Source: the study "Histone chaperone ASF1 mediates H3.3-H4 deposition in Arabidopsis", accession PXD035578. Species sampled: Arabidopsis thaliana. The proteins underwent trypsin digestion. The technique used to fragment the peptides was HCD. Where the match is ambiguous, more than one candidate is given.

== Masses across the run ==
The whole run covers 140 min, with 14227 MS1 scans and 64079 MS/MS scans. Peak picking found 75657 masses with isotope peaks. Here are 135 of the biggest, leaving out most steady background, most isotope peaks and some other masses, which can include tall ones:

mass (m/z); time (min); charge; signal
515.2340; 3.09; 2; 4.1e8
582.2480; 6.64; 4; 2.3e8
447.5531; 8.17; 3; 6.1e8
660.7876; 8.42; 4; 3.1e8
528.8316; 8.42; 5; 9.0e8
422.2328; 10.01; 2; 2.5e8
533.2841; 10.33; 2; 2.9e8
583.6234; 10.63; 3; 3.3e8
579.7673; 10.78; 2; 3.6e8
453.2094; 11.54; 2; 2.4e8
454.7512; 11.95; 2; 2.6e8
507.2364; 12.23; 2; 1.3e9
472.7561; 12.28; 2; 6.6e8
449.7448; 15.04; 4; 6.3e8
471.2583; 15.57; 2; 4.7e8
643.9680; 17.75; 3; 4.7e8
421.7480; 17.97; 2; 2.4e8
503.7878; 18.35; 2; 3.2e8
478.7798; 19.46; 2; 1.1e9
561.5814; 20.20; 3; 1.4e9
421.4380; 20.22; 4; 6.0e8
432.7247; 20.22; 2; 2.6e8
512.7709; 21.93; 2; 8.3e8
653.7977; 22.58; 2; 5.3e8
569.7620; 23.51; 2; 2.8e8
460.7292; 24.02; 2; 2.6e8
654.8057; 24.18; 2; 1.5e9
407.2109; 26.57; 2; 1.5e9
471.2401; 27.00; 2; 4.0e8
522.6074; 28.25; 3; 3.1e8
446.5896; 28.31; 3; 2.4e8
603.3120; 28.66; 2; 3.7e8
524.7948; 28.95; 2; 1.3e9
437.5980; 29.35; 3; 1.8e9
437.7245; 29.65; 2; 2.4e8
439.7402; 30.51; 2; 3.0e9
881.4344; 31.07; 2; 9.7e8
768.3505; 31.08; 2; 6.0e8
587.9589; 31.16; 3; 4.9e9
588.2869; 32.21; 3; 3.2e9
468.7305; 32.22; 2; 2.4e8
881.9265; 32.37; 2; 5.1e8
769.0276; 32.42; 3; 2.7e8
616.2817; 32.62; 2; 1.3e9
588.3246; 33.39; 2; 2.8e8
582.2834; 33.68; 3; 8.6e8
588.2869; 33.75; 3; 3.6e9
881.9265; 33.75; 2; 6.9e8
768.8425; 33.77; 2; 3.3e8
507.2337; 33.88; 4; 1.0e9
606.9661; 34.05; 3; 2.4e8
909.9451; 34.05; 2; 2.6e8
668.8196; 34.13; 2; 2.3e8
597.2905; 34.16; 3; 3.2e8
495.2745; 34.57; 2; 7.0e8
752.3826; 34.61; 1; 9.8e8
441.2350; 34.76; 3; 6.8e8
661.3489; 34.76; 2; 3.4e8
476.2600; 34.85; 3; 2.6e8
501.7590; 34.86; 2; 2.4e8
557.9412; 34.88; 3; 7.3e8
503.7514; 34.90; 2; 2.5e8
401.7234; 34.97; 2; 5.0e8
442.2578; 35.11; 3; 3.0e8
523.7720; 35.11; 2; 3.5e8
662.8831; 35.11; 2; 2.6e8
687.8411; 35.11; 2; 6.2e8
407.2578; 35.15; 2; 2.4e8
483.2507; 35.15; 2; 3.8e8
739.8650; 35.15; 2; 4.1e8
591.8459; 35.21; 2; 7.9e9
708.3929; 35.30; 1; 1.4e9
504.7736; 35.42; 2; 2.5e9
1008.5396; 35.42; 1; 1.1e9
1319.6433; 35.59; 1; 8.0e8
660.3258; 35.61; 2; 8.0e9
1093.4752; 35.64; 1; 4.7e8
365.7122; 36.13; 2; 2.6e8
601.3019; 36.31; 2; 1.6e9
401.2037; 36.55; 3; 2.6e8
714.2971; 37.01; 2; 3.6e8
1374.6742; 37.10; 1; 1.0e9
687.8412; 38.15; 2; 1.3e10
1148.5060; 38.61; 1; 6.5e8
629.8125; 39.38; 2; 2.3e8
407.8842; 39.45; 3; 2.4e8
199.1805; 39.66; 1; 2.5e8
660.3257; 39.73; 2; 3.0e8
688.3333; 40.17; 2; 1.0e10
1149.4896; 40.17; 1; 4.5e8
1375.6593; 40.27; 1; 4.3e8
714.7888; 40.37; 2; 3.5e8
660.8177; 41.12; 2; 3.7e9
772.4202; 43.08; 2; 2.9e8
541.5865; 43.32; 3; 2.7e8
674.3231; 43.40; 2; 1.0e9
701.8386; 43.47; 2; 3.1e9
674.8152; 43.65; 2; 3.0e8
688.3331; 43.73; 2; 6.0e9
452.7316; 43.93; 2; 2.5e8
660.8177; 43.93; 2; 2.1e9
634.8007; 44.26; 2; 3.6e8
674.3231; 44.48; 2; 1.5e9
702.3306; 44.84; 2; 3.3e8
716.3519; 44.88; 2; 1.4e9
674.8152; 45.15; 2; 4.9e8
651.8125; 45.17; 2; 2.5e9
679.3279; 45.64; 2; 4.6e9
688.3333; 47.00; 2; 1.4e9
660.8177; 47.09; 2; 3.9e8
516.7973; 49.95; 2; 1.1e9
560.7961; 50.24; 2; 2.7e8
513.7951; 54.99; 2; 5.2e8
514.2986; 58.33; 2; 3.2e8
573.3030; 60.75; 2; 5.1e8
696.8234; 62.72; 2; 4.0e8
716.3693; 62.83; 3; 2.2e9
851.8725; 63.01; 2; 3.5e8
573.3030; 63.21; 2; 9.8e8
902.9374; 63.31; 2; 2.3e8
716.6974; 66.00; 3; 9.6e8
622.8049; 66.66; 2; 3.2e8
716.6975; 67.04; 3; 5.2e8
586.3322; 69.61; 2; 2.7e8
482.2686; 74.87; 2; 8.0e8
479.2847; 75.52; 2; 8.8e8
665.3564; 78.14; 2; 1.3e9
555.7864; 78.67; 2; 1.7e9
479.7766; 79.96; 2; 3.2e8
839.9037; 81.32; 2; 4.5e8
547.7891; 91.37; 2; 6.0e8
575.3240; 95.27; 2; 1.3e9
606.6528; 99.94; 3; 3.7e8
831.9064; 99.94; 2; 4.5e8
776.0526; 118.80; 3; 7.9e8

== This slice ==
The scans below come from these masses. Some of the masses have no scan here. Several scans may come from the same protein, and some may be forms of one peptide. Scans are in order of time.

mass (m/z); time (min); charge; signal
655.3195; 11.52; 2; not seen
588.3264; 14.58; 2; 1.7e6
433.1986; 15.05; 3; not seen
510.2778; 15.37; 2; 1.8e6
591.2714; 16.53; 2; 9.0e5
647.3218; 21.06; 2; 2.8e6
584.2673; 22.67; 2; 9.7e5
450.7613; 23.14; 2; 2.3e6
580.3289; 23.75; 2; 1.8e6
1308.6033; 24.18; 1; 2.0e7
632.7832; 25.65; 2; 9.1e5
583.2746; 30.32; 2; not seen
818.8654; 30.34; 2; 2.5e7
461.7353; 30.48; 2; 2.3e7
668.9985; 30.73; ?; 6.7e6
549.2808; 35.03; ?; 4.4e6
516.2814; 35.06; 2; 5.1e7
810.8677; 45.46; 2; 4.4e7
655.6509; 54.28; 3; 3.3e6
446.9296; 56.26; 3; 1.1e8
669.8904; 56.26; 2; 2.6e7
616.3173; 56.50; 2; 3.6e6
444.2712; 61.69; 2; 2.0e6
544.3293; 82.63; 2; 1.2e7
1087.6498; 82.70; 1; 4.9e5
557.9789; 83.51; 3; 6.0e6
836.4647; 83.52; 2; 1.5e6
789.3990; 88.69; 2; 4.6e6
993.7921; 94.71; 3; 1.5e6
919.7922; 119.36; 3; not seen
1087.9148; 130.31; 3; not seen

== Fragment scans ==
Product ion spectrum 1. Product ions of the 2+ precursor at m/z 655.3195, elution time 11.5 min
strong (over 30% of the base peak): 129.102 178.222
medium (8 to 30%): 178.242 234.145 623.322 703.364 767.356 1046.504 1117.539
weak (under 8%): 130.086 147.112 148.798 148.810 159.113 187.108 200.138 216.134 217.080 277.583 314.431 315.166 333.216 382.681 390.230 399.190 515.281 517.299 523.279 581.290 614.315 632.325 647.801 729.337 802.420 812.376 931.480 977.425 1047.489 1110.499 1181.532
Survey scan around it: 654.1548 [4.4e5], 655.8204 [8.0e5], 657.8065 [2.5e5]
ID: KADEVADTM[+15.9949]VSK, probability 99%
Fragment matches:
mz,ion
129.102,y1-H2O
130.086,y1-NH3
147.112,y1
200.138,b2
216.134,y2-H2O
234.145,y2
315.166,b3
333.216,y3
517.299,y5-CH4SO
581.290,y5
614.315,b6
623.322,prec-CH4SO++
632.325,y6-CH4SO
703.364,y7-CH4SO
729.337,b7
767.356,y7
812.376,b8-H2O
977.425,b9
1046.504,y10-CH4SO
1110.499,y10
1117.539,y11-CH4SO
1181.532,y11

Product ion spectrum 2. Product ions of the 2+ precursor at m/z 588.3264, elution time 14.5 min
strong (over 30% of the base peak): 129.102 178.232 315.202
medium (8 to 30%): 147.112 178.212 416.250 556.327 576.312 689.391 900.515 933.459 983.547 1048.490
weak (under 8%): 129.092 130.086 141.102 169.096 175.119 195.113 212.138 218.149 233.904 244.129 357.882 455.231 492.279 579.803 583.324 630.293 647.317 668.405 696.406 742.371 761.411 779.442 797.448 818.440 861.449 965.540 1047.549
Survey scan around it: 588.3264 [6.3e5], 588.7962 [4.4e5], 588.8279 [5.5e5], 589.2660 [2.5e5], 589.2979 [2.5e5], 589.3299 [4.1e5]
ID: KM[+15.9949]GSGGLITPAK, probability 99%
Fragment matches:
mz,ion
129.102,y1-H2O
130.086,y1-NH3
147.112,y1
212.138,b2-CH4SO
218.149,y2
315.202,y3
416.250,y4
556.327,prec-CH4SO++
630.293,b7-NH3
647.317,b7
696.406,b8-CH4SO
797.448,b9-CH4SO
861.449,b9
900.515,y10
965.540,b11-CH4SO
983.547,y11-CH4SO
1047.549,y11
Likely interfering peptide: KDDEISQVSR, charge 2, m/z 588.80; its peaks: y1 175.119, b2 244.129, y5 576.312, y6 689.391, y7 818.440, y8 933.459, y9 1048.490

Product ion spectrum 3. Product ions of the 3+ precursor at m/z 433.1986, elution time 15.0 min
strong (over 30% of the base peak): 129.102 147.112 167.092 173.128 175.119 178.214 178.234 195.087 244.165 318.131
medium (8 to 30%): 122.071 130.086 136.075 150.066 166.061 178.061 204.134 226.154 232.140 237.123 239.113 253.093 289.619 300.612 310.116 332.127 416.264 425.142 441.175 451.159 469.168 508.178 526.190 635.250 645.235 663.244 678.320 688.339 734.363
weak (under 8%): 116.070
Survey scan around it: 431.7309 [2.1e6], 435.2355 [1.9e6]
ID: GHDDTHLYDPK, probability 99%
Fragment matches:
mz,ion
129.102,y1-H2O
130.086,y1-NH3
136.075,imm(Y)
147.112,y1
167.092,a2
195.087,b2
226.154,y2-H2O
239.113,internal TH
244.165,y2
253.093,internal HD
310.116,b3
332.127,b6++
425.142,b4
469.168,internal HDDT
508.178,b5-H2O
526.190,b5
635.250,a6
645.235,b6-H2O
663.244,b6

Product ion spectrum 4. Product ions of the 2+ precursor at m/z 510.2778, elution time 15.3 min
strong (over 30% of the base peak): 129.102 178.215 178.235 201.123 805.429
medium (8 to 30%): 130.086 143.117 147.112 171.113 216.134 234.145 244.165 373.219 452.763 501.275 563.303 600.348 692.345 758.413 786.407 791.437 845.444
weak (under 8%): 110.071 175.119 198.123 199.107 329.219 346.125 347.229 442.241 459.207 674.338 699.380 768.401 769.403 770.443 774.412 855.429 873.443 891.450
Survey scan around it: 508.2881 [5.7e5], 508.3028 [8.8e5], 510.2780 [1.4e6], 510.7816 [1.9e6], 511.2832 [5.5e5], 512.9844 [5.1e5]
ID: DLGRLSGSSK, probability 99%
Fragment matches:
mz,ion
129.102,y1-H2O
130.086,y1-NH3
147.112,y1
201.123,a2
216.134,y2-H2O
234.145,y2
442.241,b4
452.763,y9++
501.275,prec-H2O++
699.380,b7
758.413,a8
768.401,b8-H2O
774.412,y8-NH3
786.407,b8
791.437,y8
845.444,a9
855.429,b9-H2O
873.443,b9
Likely interfering peptide: SKIESELSK, charge 2, m/z 510.78; its peaks: b3 329.219, y3 347.229, y5 563.303, b6 674.338, y6 692.345, y7 805.429

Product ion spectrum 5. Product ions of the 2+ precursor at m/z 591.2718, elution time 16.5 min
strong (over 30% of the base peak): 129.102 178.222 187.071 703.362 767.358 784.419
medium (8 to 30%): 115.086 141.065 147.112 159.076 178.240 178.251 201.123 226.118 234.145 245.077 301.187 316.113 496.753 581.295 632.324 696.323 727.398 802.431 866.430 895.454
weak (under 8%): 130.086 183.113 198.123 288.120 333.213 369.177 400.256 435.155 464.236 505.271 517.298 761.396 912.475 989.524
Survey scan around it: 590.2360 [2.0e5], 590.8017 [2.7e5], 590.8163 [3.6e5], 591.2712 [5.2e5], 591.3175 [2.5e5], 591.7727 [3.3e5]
Against scan 1, the neutral mass is about 128.10 Da lighter. Shared peaks include that scan's y1, y2, y3, y5 and y7. Moved by the same mass: scan 1's b3 to 187.071 (b2 here).
ID: ADEVADTM[+15.9949]VSK, probability 99%
Fragment matches:
mz,ion
129.102,y1-H2O
130.086,y1-NH3
147.112,y1
159.076,a2
187.071,b2
234.145,y2
288.120,a3
316.113,b3
333.213,y3
435.155,internal ADTM[+15.9949]
517.298,y5-CH4SO
581.295,y5
632.324,y6-CH4SO
696.323,y6
703.362,y7-CH4SO
767.358,y7
802.431,y8-CH4SO
866.430,y8

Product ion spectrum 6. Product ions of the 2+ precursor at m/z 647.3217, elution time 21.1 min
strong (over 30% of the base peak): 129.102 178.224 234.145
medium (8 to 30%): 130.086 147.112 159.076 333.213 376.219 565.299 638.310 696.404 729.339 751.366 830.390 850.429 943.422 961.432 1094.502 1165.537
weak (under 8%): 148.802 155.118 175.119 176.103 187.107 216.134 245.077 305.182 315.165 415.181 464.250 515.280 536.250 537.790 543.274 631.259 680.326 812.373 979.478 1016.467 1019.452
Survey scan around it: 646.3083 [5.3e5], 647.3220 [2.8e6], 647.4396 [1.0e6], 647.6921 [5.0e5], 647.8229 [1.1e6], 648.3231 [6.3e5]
Compared with scan 1, the neutral mass is about 16.00 Da lighter. Recurring here: that scan's b3, b7, y1, y2 and y3. Moved by the same mass: scan 1's b9 to 961.432, y5 to 565.299, y7 to 751.366, y10 to 1094.502, y11 to 1165.537.
ID: KADEVADTMVSK, probability 99%
Fragment matches:
mz,ion
129.102,y1-H2O
130.086,y1-NH3
147.112,y1
187.107,internal VS
216.134,y2-H2O
234.145,y2
245.077,internal DE
315.165,b3
333.213,y3
415.181,internal ADEV
464.250,y4
515.280,a5
543.274,b5
565.299,y5
638.310,prec-H2O++
680.326,y6
729.339,b7
751.366,y7
812.373,b8-H2O
830.390,b8
850.429,y8
943.422,b9-H2O
961.432,b9
979.478,y9
1094.502,y10
1165.537,y11

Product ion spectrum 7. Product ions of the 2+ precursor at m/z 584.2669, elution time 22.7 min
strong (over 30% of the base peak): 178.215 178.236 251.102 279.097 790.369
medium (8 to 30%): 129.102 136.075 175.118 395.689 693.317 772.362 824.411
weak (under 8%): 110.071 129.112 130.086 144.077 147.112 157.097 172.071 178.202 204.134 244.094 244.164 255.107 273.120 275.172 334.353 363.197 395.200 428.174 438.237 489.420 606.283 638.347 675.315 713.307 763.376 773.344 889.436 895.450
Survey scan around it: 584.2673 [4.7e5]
ID: DYVPSNETSR, probability 98%
Fragment matches:
mz,ion
129.112,imm(R)
136.075,imm(Y)
175.118,y1
244.094,internal NE
251.102,a2
279.097,b2
363.197,y3
395.689,y7++
428.174,internal PSNE
606.283,y5
693.317,y6
772.362,y7-H2O
773.344,y7-NH3
790.369,y7
889.436,y8

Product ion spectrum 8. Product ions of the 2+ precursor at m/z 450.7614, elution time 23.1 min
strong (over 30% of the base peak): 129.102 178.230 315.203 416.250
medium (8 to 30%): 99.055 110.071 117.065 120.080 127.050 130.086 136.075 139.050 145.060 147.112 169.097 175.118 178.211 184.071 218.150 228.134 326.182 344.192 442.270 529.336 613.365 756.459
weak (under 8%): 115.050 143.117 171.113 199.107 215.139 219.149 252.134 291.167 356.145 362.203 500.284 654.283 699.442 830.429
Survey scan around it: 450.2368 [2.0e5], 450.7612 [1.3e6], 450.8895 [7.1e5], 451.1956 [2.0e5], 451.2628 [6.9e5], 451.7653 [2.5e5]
Compared with scan 2, this peptide measures about 275.13 Da lighter. The peaks in common include scan 2's y1, y2, y3 and y4.
ID: GSGGLITPAK, probability 99%
Fragment matches:
mz,ion
115.050,internal GG
117.065,a2
127.050,b2-H2O
129.102,y1-H2O
130.086,y1-NH3
143.117,internal GL-CO
145.060,b2
147.112,y1
169.097,internal PA
171.113,internal GL
184.071,b3-H2O
199.107,internal TP
215.139,internal IT
218.150,y2
228.134,internal GGL
315.203,y3
416.250,y4
529.336,y5
699.442,y7
756.459,y8

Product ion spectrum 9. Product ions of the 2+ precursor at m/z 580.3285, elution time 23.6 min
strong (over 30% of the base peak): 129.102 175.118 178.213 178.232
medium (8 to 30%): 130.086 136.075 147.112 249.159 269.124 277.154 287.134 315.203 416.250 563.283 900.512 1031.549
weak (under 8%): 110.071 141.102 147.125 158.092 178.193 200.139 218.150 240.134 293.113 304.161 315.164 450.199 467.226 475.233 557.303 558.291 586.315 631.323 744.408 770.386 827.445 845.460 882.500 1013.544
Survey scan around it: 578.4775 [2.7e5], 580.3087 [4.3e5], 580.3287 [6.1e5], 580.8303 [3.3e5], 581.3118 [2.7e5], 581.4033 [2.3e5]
Relative to scan 2, this peptide measures about 16.00 Da lighter. The peaks in common include scan 2's y1, y2, y3, y4 and y10. Moved by the same mass: scan 2's b7 to 631.323, b9 to 845.460, y11 to 1031.549.
ID: KMGSGGLITPAK, probability 99%
Fragment matches:
mz,ion
129.102,y1-H2O
130.086,y1-NH3
147.112,y1
200.139,y2-H2O
218.150,y2
315.164,internal SGGL
315.203,y3
416.250,y4
631.323,b7
744.408,b8
827.445,b9-H2O
845.460,b9
882.500,y10-H2O
900.512,y10
1013.544,b11
1031.549,y11

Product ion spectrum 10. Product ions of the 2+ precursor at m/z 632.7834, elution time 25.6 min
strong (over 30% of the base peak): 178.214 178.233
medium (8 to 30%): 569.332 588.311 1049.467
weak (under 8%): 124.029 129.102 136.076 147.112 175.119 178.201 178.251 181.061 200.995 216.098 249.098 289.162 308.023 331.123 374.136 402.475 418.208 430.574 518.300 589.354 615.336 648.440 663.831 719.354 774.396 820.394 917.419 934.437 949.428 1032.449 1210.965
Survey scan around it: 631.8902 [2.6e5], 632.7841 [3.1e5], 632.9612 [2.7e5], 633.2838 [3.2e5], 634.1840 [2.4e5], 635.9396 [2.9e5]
ID: SQDNTMGLENR, probability 99%
Fragment matches:
mz,ion
175.119,y1
216.098,b2
289.162,y2
331.123,b3
418.208,y3
588.311,y5
719.354,y6
820.394,y7
917.419,y8-NH3
934.437,y8
1032.449,y9-NH3
1049.467,y9

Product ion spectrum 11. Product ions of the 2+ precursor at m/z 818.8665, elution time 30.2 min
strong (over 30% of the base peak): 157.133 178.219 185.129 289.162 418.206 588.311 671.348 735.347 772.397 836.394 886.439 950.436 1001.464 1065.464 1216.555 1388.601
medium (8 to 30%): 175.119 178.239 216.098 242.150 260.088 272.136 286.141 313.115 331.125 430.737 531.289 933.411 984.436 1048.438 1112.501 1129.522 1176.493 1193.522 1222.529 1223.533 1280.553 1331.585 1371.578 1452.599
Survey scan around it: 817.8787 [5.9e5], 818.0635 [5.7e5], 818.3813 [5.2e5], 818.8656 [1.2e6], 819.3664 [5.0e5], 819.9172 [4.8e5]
Relative to scan 10, this peptide measures about 372.17 Da heavier. The peaks in common include that scan's y1, y2, y3 and y5.
ID: ALGDSQDNTM[+15.9949]GLENR, probability 99%
Fragment matches:
mz,ion
157.133,a2
175.119,y1
185.129,b2
216.098,internal SQ
242.150,b3
260.088,internal GDS
272.136,y2-NH3
286.141,internal LGD
289.162,y2
313.115,internal DSQ-H2O
331.125,internal DSQ
418.206,y3
531.289,y4
588.311,y5
671.348,y6-CH4SO
735.347,y6
772.397,y7-CH4SO
836.394,y7
886.439,y8-CH4SO
933.411,y8-NH3
950.436,y8
1001.464,y9-CH4SO
1048.438,y9-NH3
1065.464,y9
1129.522,y10-CH4SO
1176.493,y10-NH3
1193.522,y10
1216.555,y11-CH4SO
1280.553,y11
1331.585,y12-CH4SO
1388.601,y13-CH4SO
1452.599,y13

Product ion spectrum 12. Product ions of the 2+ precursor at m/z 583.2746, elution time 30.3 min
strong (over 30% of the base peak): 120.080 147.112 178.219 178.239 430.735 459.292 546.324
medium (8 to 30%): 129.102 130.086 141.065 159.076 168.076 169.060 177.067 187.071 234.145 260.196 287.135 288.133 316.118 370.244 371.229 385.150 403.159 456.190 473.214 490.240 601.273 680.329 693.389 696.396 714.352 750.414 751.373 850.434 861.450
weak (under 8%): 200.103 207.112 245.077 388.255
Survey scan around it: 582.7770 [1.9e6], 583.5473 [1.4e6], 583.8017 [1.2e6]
Against scan 5, the neutral mass is about 15.99 Da lighter. Recurring here: scan 5's b2, b3, y1 and y2. Shifted by that mass: scan 5's y6 to 680.329, y7 to 751.373, y8 to 850.434.
ID: ADEVADTMVSK, probability 99%
Fragment matches:
mz,ion
129.102,y1-H2O
130.086,y1-NH3
147.112,y1
159.076,a2
169.060,b2-H2O
187.071,b2
234.145,y2
316.118,b3
490.240,y9++
680.329,y6
751.373,y7
850.434,y8

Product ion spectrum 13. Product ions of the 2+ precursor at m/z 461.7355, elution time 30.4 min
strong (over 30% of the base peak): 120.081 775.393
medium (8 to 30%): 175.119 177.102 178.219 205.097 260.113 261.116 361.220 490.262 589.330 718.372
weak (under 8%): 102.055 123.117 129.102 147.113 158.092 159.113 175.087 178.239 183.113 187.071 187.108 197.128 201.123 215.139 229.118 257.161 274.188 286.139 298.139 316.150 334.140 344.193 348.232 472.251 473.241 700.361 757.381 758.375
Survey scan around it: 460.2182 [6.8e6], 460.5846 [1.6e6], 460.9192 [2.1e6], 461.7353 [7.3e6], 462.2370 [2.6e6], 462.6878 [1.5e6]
ID: FGEVESVR, probability 99%
Fragment matches:
mz,ion
102.055,imm(E)
120.081,imm(F)
158.092,y1-NH3
159.113,internal SV-CO
175.119,y1
177.102,a2
187.071,internal GE
187.108,internal SV
201.123,internal EV-CO
205.097,b2
229.118,internal EV
257.161,y2-NH3
274.188,y2
286.139,internal GEV
298.139,internal VES-H2O
316.150,internal VES
334.140,b3
344.193,y3-NH3
361.220,y3
472.251,y4-H2O
490.262,y4
589.330,y5
700.361,y6-H2O
718.372,y6
757.381,y7-H2O
758.375,y7-NH3
775.393,y7

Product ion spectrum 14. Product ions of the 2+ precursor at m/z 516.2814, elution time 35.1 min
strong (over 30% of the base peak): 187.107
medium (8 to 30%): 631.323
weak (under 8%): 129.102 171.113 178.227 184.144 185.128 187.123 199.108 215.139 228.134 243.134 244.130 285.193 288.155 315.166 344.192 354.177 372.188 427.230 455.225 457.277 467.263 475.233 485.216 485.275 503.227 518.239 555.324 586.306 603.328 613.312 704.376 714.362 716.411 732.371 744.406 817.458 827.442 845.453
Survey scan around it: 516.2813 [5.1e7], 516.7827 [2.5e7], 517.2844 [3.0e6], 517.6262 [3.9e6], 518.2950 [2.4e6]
Compared with scan 9, this peptide measures about 128.09 Da lighter. Shared peaks include scan 9's b7, b8 and b9. Moved by the same mass: that scan's y3 to 187.107 (y2 here), y4 to 288.155 (y3 here).
ID: KMGSGGLITPA, probability 80%
Fragment matches:
mz,ion
171.113,internal GL
187.107,y2
199.108,internal TP
215.139,internal IT
228.134,internal GGL
288.155,y3
315.166,internal SGGL
518.239,b6
603.328,a7
613.312,b7-H2O
631.323,b7
716.411,a8
744.406,b8
817.458,a9
827.442,b9-H2O
845.453,b9

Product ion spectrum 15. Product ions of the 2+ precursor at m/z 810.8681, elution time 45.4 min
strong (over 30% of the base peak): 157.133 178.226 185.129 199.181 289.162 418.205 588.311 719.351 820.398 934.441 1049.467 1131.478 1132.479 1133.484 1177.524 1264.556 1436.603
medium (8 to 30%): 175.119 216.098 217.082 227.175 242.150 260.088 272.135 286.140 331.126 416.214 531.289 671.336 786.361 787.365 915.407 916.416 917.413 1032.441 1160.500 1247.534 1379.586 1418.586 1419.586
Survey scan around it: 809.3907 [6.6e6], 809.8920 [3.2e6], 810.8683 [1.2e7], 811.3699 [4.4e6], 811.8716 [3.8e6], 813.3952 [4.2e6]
Against scan 11, the neutral mass is about 16.00 Da lighter. Shared peaks include that scan's b2, b3, y1, y2, y3, y4 and y5. Moved by the same mass: scan 11's y6 to 719.351, y7 to 820.398, y8 to 934.441, y9 to 1049.467, y10 to 1177.524.
ID: ALGDSQDNTMGLENR, probability 99%
Fragment matches:
mz,ion
157.133,a2
175.119,y1
185.129,b2
216.098,internal SQ
242.150,b3
260.088,internal GDS
272.135,y2-NH3
286.140,internal LGD
289.162,y2
331.126,internal DSQ
418.205,y3
531.289,y4
588.311,y5
719.351,y6
820.398,y7
917.413,y8-NH3
934.441,y8
1032.441,y9-NH3
1049.467,y9
1160.500,y10-NH3
1177.524,y10
1247.534,y11-NH3
1264.556,y11
1379.586,y12
1418.586,y13-H2O
1419.586,y13-NH3
1436.603,y13

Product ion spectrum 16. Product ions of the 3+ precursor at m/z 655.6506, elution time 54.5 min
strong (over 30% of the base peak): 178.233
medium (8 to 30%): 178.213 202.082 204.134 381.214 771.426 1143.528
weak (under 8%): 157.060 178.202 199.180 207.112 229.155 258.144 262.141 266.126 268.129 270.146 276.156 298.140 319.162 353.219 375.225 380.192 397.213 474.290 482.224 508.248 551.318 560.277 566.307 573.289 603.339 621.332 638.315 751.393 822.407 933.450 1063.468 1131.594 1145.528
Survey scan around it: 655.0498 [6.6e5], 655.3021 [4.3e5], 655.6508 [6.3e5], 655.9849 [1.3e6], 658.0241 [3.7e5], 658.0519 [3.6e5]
ID: none found

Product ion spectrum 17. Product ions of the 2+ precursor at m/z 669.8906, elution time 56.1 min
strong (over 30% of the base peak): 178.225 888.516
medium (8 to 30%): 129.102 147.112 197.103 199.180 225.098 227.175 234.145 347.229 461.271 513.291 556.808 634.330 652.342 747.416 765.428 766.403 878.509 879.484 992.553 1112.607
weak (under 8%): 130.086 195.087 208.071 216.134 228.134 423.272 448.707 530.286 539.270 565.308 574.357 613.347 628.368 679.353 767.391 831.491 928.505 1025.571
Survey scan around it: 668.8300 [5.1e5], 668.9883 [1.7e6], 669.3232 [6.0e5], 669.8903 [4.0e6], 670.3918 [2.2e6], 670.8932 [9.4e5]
ID: LISHGGSLLNLSK, probability 99%
Fragment matches:
mz,ion
129.102,y1-H2O
130.086,y1-NH3
147.112,y1
195.087,internal HG
197.103,internal SH-CO
199.180,a2
216.134,y2-H2O
225.098,internal SH
227.175,b2
228.134,internal LN
234.145,y2
347.229,y3
461.271,y4
513.291,y10++
556.808,y11++
565.308,b6
574.357,y5
613.347,y12++
634.330,b7-H2O
652.342,b7
747.416,b8-H2O
765.428,b8
831.491,y8
878.509,b9
888.516,y9
992.553,b10
1025.571,y10
1112.607,y11

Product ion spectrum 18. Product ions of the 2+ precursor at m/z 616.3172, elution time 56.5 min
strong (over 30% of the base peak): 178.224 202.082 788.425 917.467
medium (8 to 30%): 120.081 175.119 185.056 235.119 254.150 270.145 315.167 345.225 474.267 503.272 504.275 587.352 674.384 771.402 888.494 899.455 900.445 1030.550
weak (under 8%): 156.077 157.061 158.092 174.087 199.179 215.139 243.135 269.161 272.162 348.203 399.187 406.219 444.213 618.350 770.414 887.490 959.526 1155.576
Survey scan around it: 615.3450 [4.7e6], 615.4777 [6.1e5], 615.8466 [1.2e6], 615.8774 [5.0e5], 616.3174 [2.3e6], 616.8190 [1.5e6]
ID: SNLENSIEAVR, probability 99%
Fragment matches:
mz,ion
158.092,y1-NH3
174.087,a2
175.119,y1
185.056,b2-NH3
202.082,b2
215.139,internal LE-CO
243.135,internal LE
315.167,b3
345.225,y3
444.213,b4
474.267,y4
587.352,y5
674.384,y6
770.414,y7-H2O
771.402,y7-NH3
788.425,y7
899.455,y8-H2O
900.445,y8-NH3
917.467,y8
1030.550,y9

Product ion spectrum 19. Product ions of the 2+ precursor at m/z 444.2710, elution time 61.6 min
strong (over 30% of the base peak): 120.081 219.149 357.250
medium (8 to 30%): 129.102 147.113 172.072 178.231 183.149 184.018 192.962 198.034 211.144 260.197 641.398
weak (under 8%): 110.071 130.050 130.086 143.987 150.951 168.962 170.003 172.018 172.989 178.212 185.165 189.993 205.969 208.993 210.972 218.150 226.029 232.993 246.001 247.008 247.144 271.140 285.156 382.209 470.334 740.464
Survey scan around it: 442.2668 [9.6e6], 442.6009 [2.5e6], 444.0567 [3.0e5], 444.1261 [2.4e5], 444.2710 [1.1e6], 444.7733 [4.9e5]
ID: FVGNLPLK, probability 99%
Fragment matches:
mz,ion
120.081,imm(F)
129.102,y1-H2O
130.086,y1-NH3
147.113,y1
172.072,internal GN
183.149,internal LP-CO
211.144,internal LP
219.149,a2
247.144,b2
260.197,y2
271.140,internal VGN
285.156,internal GNL
357.250,y3
382.209,internal GNLP
470.334,y4
641.398,y6
740.464,y7

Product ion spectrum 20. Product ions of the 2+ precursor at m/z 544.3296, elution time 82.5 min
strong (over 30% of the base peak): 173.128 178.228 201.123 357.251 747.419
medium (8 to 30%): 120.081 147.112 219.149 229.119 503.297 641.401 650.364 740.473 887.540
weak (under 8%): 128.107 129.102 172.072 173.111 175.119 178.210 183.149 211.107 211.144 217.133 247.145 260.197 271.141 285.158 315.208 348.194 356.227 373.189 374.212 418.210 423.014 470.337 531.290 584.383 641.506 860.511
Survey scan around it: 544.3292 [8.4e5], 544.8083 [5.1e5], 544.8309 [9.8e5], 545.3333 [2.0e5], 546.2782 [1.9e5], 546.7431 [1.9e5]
Against scan 19, this peptide measures about 200.12 Da heavier. The peaks in common include that scan's y1, y2, y3, y4, y6 and y7.
ID: TVFVGNLPLK, probability 99%
Fragment matches:
mz,ion
120.081,imm(F)
129.102,y1-H2O
147.112,y1
172.072,internal GN
173.128,a2
183.149,internal LP-CO
201.123,b2
211.144,internal LP
219.149,internal VF-CO
247.145,internal VF
260.197,y2
271.141,internal VGN
285.158,internal GNL
348.194,b3
357.251,y3
418.210,internal FVGN
470.337,y4
584.383,y5
641.401,y6
740.473,y7
887.540,y8

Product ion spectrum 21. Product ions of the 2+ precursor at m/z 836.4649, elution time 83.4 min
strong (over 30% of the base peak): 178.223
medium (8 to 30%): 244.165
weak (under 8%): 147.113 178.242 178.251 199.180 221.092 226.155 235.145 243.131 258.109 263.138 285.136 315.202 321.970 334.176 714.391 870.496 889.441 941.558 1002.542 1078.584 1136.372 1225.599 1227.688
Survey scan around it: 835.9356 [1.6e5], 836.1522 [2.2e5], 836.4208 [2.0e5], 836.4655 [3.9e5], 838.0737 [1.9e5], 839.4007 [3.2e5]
ID: YGLIFHASLVGQAAPK, probability 99%
Fragment matches:
mz,ion
147.113,y1
221.092,b2
226.155,y2-H2O
244.165,y2
315.202,y3
334.176,b3
870.496,y9
1002.542,b9
1078.584,y11

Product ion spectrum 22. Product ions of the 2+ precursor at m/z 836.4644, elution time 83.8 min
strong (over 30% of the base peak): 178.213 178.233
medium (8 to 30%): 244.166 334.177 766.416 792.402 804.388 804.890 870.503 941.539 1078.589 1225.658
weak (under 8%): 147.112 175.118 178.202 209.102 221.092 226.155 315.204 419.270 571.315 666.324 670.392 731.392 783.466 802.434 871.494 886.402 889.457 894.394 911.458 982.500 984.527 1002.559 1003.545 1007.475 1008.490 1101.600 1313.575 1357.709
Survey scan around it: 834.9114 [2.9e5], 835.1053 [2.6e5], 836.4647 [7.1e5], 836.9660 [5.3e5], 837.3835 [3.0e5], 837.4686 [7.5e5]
The same precursor as scan 21 and at about the same time. Shared peaks include that scan's b2, b3, b9, y1, y2, y3, y9 and y11.
ID: YGLIFHASLVGQAAPK, probability 99%
Fragment matches:
mz,ion
147.112,y1
221.092,b2
226.155,y2-H2O
244.166,y2
315.204,y3
334.177,b3
571.315,y6
670.392,y7
731.392,b6
783.466,y8
802.434,b7
870.503,y9
889.457,b8
941.539,y10
984.527,b9-H2O
1002.559,b9
1078.589,y11
1101.600,b10
1225.658,y12
1357.709,b13

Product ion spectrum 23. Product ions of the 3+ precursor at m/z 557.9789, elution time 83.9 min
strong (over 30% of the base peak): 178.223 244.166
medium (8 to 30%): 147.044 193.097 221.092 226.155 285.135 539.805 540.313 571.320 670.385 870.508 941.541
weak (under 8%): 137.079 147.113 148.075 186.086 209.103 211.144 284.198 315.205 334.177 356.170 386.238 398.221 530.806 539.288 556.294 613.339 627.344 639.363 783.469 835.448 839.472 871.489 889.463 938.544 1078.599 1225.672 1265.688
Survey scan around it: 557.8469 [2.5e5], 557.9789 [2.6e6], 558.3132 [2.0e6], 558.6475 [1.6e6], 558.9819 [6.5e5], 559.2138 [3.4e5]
Same neutral mass as scan 21, in a different charge state and at about the same time. Recurring here: that scan's b2, b3, y1, y2, y3, y9 and y11.
ID: YGLIFHASLVGQAAPK, probability 99%
Fragment matches:
mz,ion
147.113,y1
186.086,internal GQ
193.097,a2
209.103,internal HA
221.092,b2
226.155,y2-H2O
244.166,y2
284.198,internal GLI
285.135,internal FH
315.205,y3
334.177,b3
356.170,internal FHA
386.238,y4
398.221,internal IFH
530.806,y11-H2O++
539.805,y11++
571.320,y6
613.339,y12++
670.385,y7
783.469,y8
870.508,y9
889.463,b8
941.541,y10
1078.599,y11
1225.672,y12

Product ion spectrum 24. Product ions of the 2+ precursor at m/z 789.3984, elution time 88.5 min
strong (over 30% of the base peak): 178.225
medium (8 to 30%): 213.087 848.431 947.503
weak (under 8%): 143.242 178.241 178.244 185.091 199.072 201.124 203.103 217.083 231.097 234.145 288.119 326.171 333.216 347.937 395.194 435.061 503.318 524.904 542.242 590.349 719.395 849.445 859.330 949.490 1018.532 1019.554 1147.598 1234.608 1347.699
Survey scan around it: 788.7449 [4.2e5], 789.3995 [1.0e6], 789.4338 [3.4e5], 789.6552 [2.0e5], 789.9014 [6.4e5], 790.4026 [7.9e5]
ID: ETISEAVEESGLVSK, probability 99%
Fragment matches:
mz,ion
203.103,a2
213.087,b2-H2O
231.097,b2
234.145,y2
288.119,internal SEA
326.171,b3-H2O
333.216,y3
503.318,y5
542.242,b5-H2O
590.349,y6
719.395,y7
848.431,y8
947.503,y9
1018.532,y10
1147.598,y11
1234.608,y12
1347.699,y13

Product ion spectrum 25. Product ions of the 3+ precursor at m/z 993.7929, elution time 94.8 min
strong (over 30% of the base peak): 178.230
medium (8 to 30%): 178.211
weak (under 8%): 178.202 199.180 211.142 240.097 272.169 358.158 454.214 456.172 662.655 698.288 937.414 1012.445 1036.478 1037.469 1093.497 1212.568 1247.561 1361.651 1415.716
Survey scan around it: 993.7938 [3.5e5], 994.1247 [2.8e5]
ID: unknown

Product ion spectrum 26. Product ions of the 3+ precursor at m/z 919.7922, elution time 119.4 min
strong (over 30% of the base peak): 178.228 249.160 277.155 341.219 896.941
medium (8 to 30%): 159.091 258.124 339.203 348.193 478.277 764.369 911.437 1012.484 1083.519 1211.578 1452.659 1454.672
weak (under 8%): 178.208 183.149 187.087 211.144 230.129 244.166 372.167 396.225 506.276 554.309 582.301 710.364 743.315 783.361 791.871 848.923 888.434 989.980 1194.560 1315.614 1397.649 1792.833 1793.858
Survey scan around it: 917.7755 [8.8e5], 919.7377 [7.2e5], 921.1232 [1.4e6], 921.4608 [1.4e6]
ID: not identified

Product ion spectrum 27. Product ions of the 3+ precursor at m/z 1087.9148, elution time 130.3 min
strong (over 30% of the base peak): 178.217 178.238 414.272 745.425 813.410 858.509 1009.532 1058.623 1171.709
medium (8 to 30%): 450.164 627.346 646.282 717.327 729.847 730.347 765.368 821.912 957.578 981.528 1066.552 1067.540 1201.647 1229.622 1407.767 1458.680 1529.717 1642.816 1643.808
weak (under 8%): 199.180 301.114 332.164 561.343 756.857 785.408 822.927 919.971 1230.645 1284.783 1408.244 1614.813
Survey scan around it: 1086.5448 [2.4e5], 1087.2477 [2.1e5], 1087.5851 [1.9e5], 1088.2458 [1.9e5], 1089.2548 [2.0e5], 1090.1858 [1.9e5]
ID: not identified

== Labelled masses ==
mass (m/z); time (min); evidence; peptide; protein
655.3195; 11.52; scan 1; KADEVADTM[+15.9949]VSK; MZA15.26
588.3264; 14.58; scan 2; KM[+15.9949]GSGGLITPAK; NOP5-2
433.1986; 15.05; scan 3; GHDDTHLYDPK; MZA15.26
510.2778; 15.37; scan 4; DLGRLSGSSK; NOP5-2
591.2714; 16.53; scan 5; ADEVADTM[+15.9949]VSK; MZA15.26
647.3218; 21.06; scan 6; KADEVADTMVSK; MZA15.26
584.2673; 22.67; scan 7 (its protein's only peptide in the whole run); DYVPSNETSR; ROS1 (rests on one peptide)
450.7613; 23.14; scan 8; GSGGLITPAK; NOP5-2 (or a close relative)
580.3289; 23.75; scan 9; KMGSGGLITPAK; NOP5-2
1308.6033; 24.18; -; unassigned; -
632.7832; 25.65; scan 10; SQDNTMGLENR; NOP5-2
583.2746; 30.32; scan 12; ADEVADTMVSK; MZA15.26
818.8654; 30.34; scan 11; ALGDSQDNTM[+15.9949]GLENR; NOP5-2
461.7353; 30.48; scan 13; FGEVESVR; MZA15.26
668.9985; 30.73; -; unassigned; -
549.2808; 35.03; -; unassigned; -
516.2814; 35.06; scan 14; KMGSGGLITPA (uncertain); NOP5-2, if the peptide is right
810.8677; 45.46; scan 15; ALGDSQDNTMGLENR; NOP5-2
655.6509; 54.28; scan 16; unassigned; -
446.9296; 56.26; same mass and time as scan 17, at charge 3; LISHGGSLLNLSK; NOP5-2
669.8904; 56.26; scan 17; LISHGGSLLNLSK; NOP5-2
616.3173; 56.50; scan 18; SNLENSIEAVR; MZA15.26
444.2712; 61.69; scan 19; FVGNLPLK; MZA15.26
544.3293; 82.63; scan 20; TVFVGNLPLK; MZA15.26
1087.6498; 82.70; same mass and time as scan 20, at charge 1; TVFVGNLPLK; MZA15.26
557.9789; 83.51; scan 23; YGLIFHASLVGQAAPK; NOP5-2
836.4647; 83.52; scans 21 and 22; YGLIFHASLVGQAAPK; NOP5-2
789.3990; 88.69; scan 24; ETISEAVEESGLVSK; MZA15.26
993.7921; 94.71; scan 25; unassigned; -
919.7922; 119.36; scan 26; unassigned; -
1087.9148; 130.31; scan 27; unassigned; -

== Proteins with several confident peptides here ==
- Scans 1, 3, 5, 6, 12, 13, 18, 19, 20 and 24: 8 peptides of At5g46840 (MZA15.26, Q9LUK6). These scans cover residues 101-115, 149-160, 172-181, 194-201, 272-282 and 307-317 of its 501 residues.
- Scans 2, 4, 8, 9, 10, 11, 15, 17, 21, 22 and 23: 7 peptides of Probable nucleolar protein 5-2 (NOP5-2, Q9MAB3). These scans cover residues 297-309, 337-352, 373-387, 401-410 and 423-434 of its 533 residues. 1 of the peptides could also come from a close relative. Scan 14 may belong here too.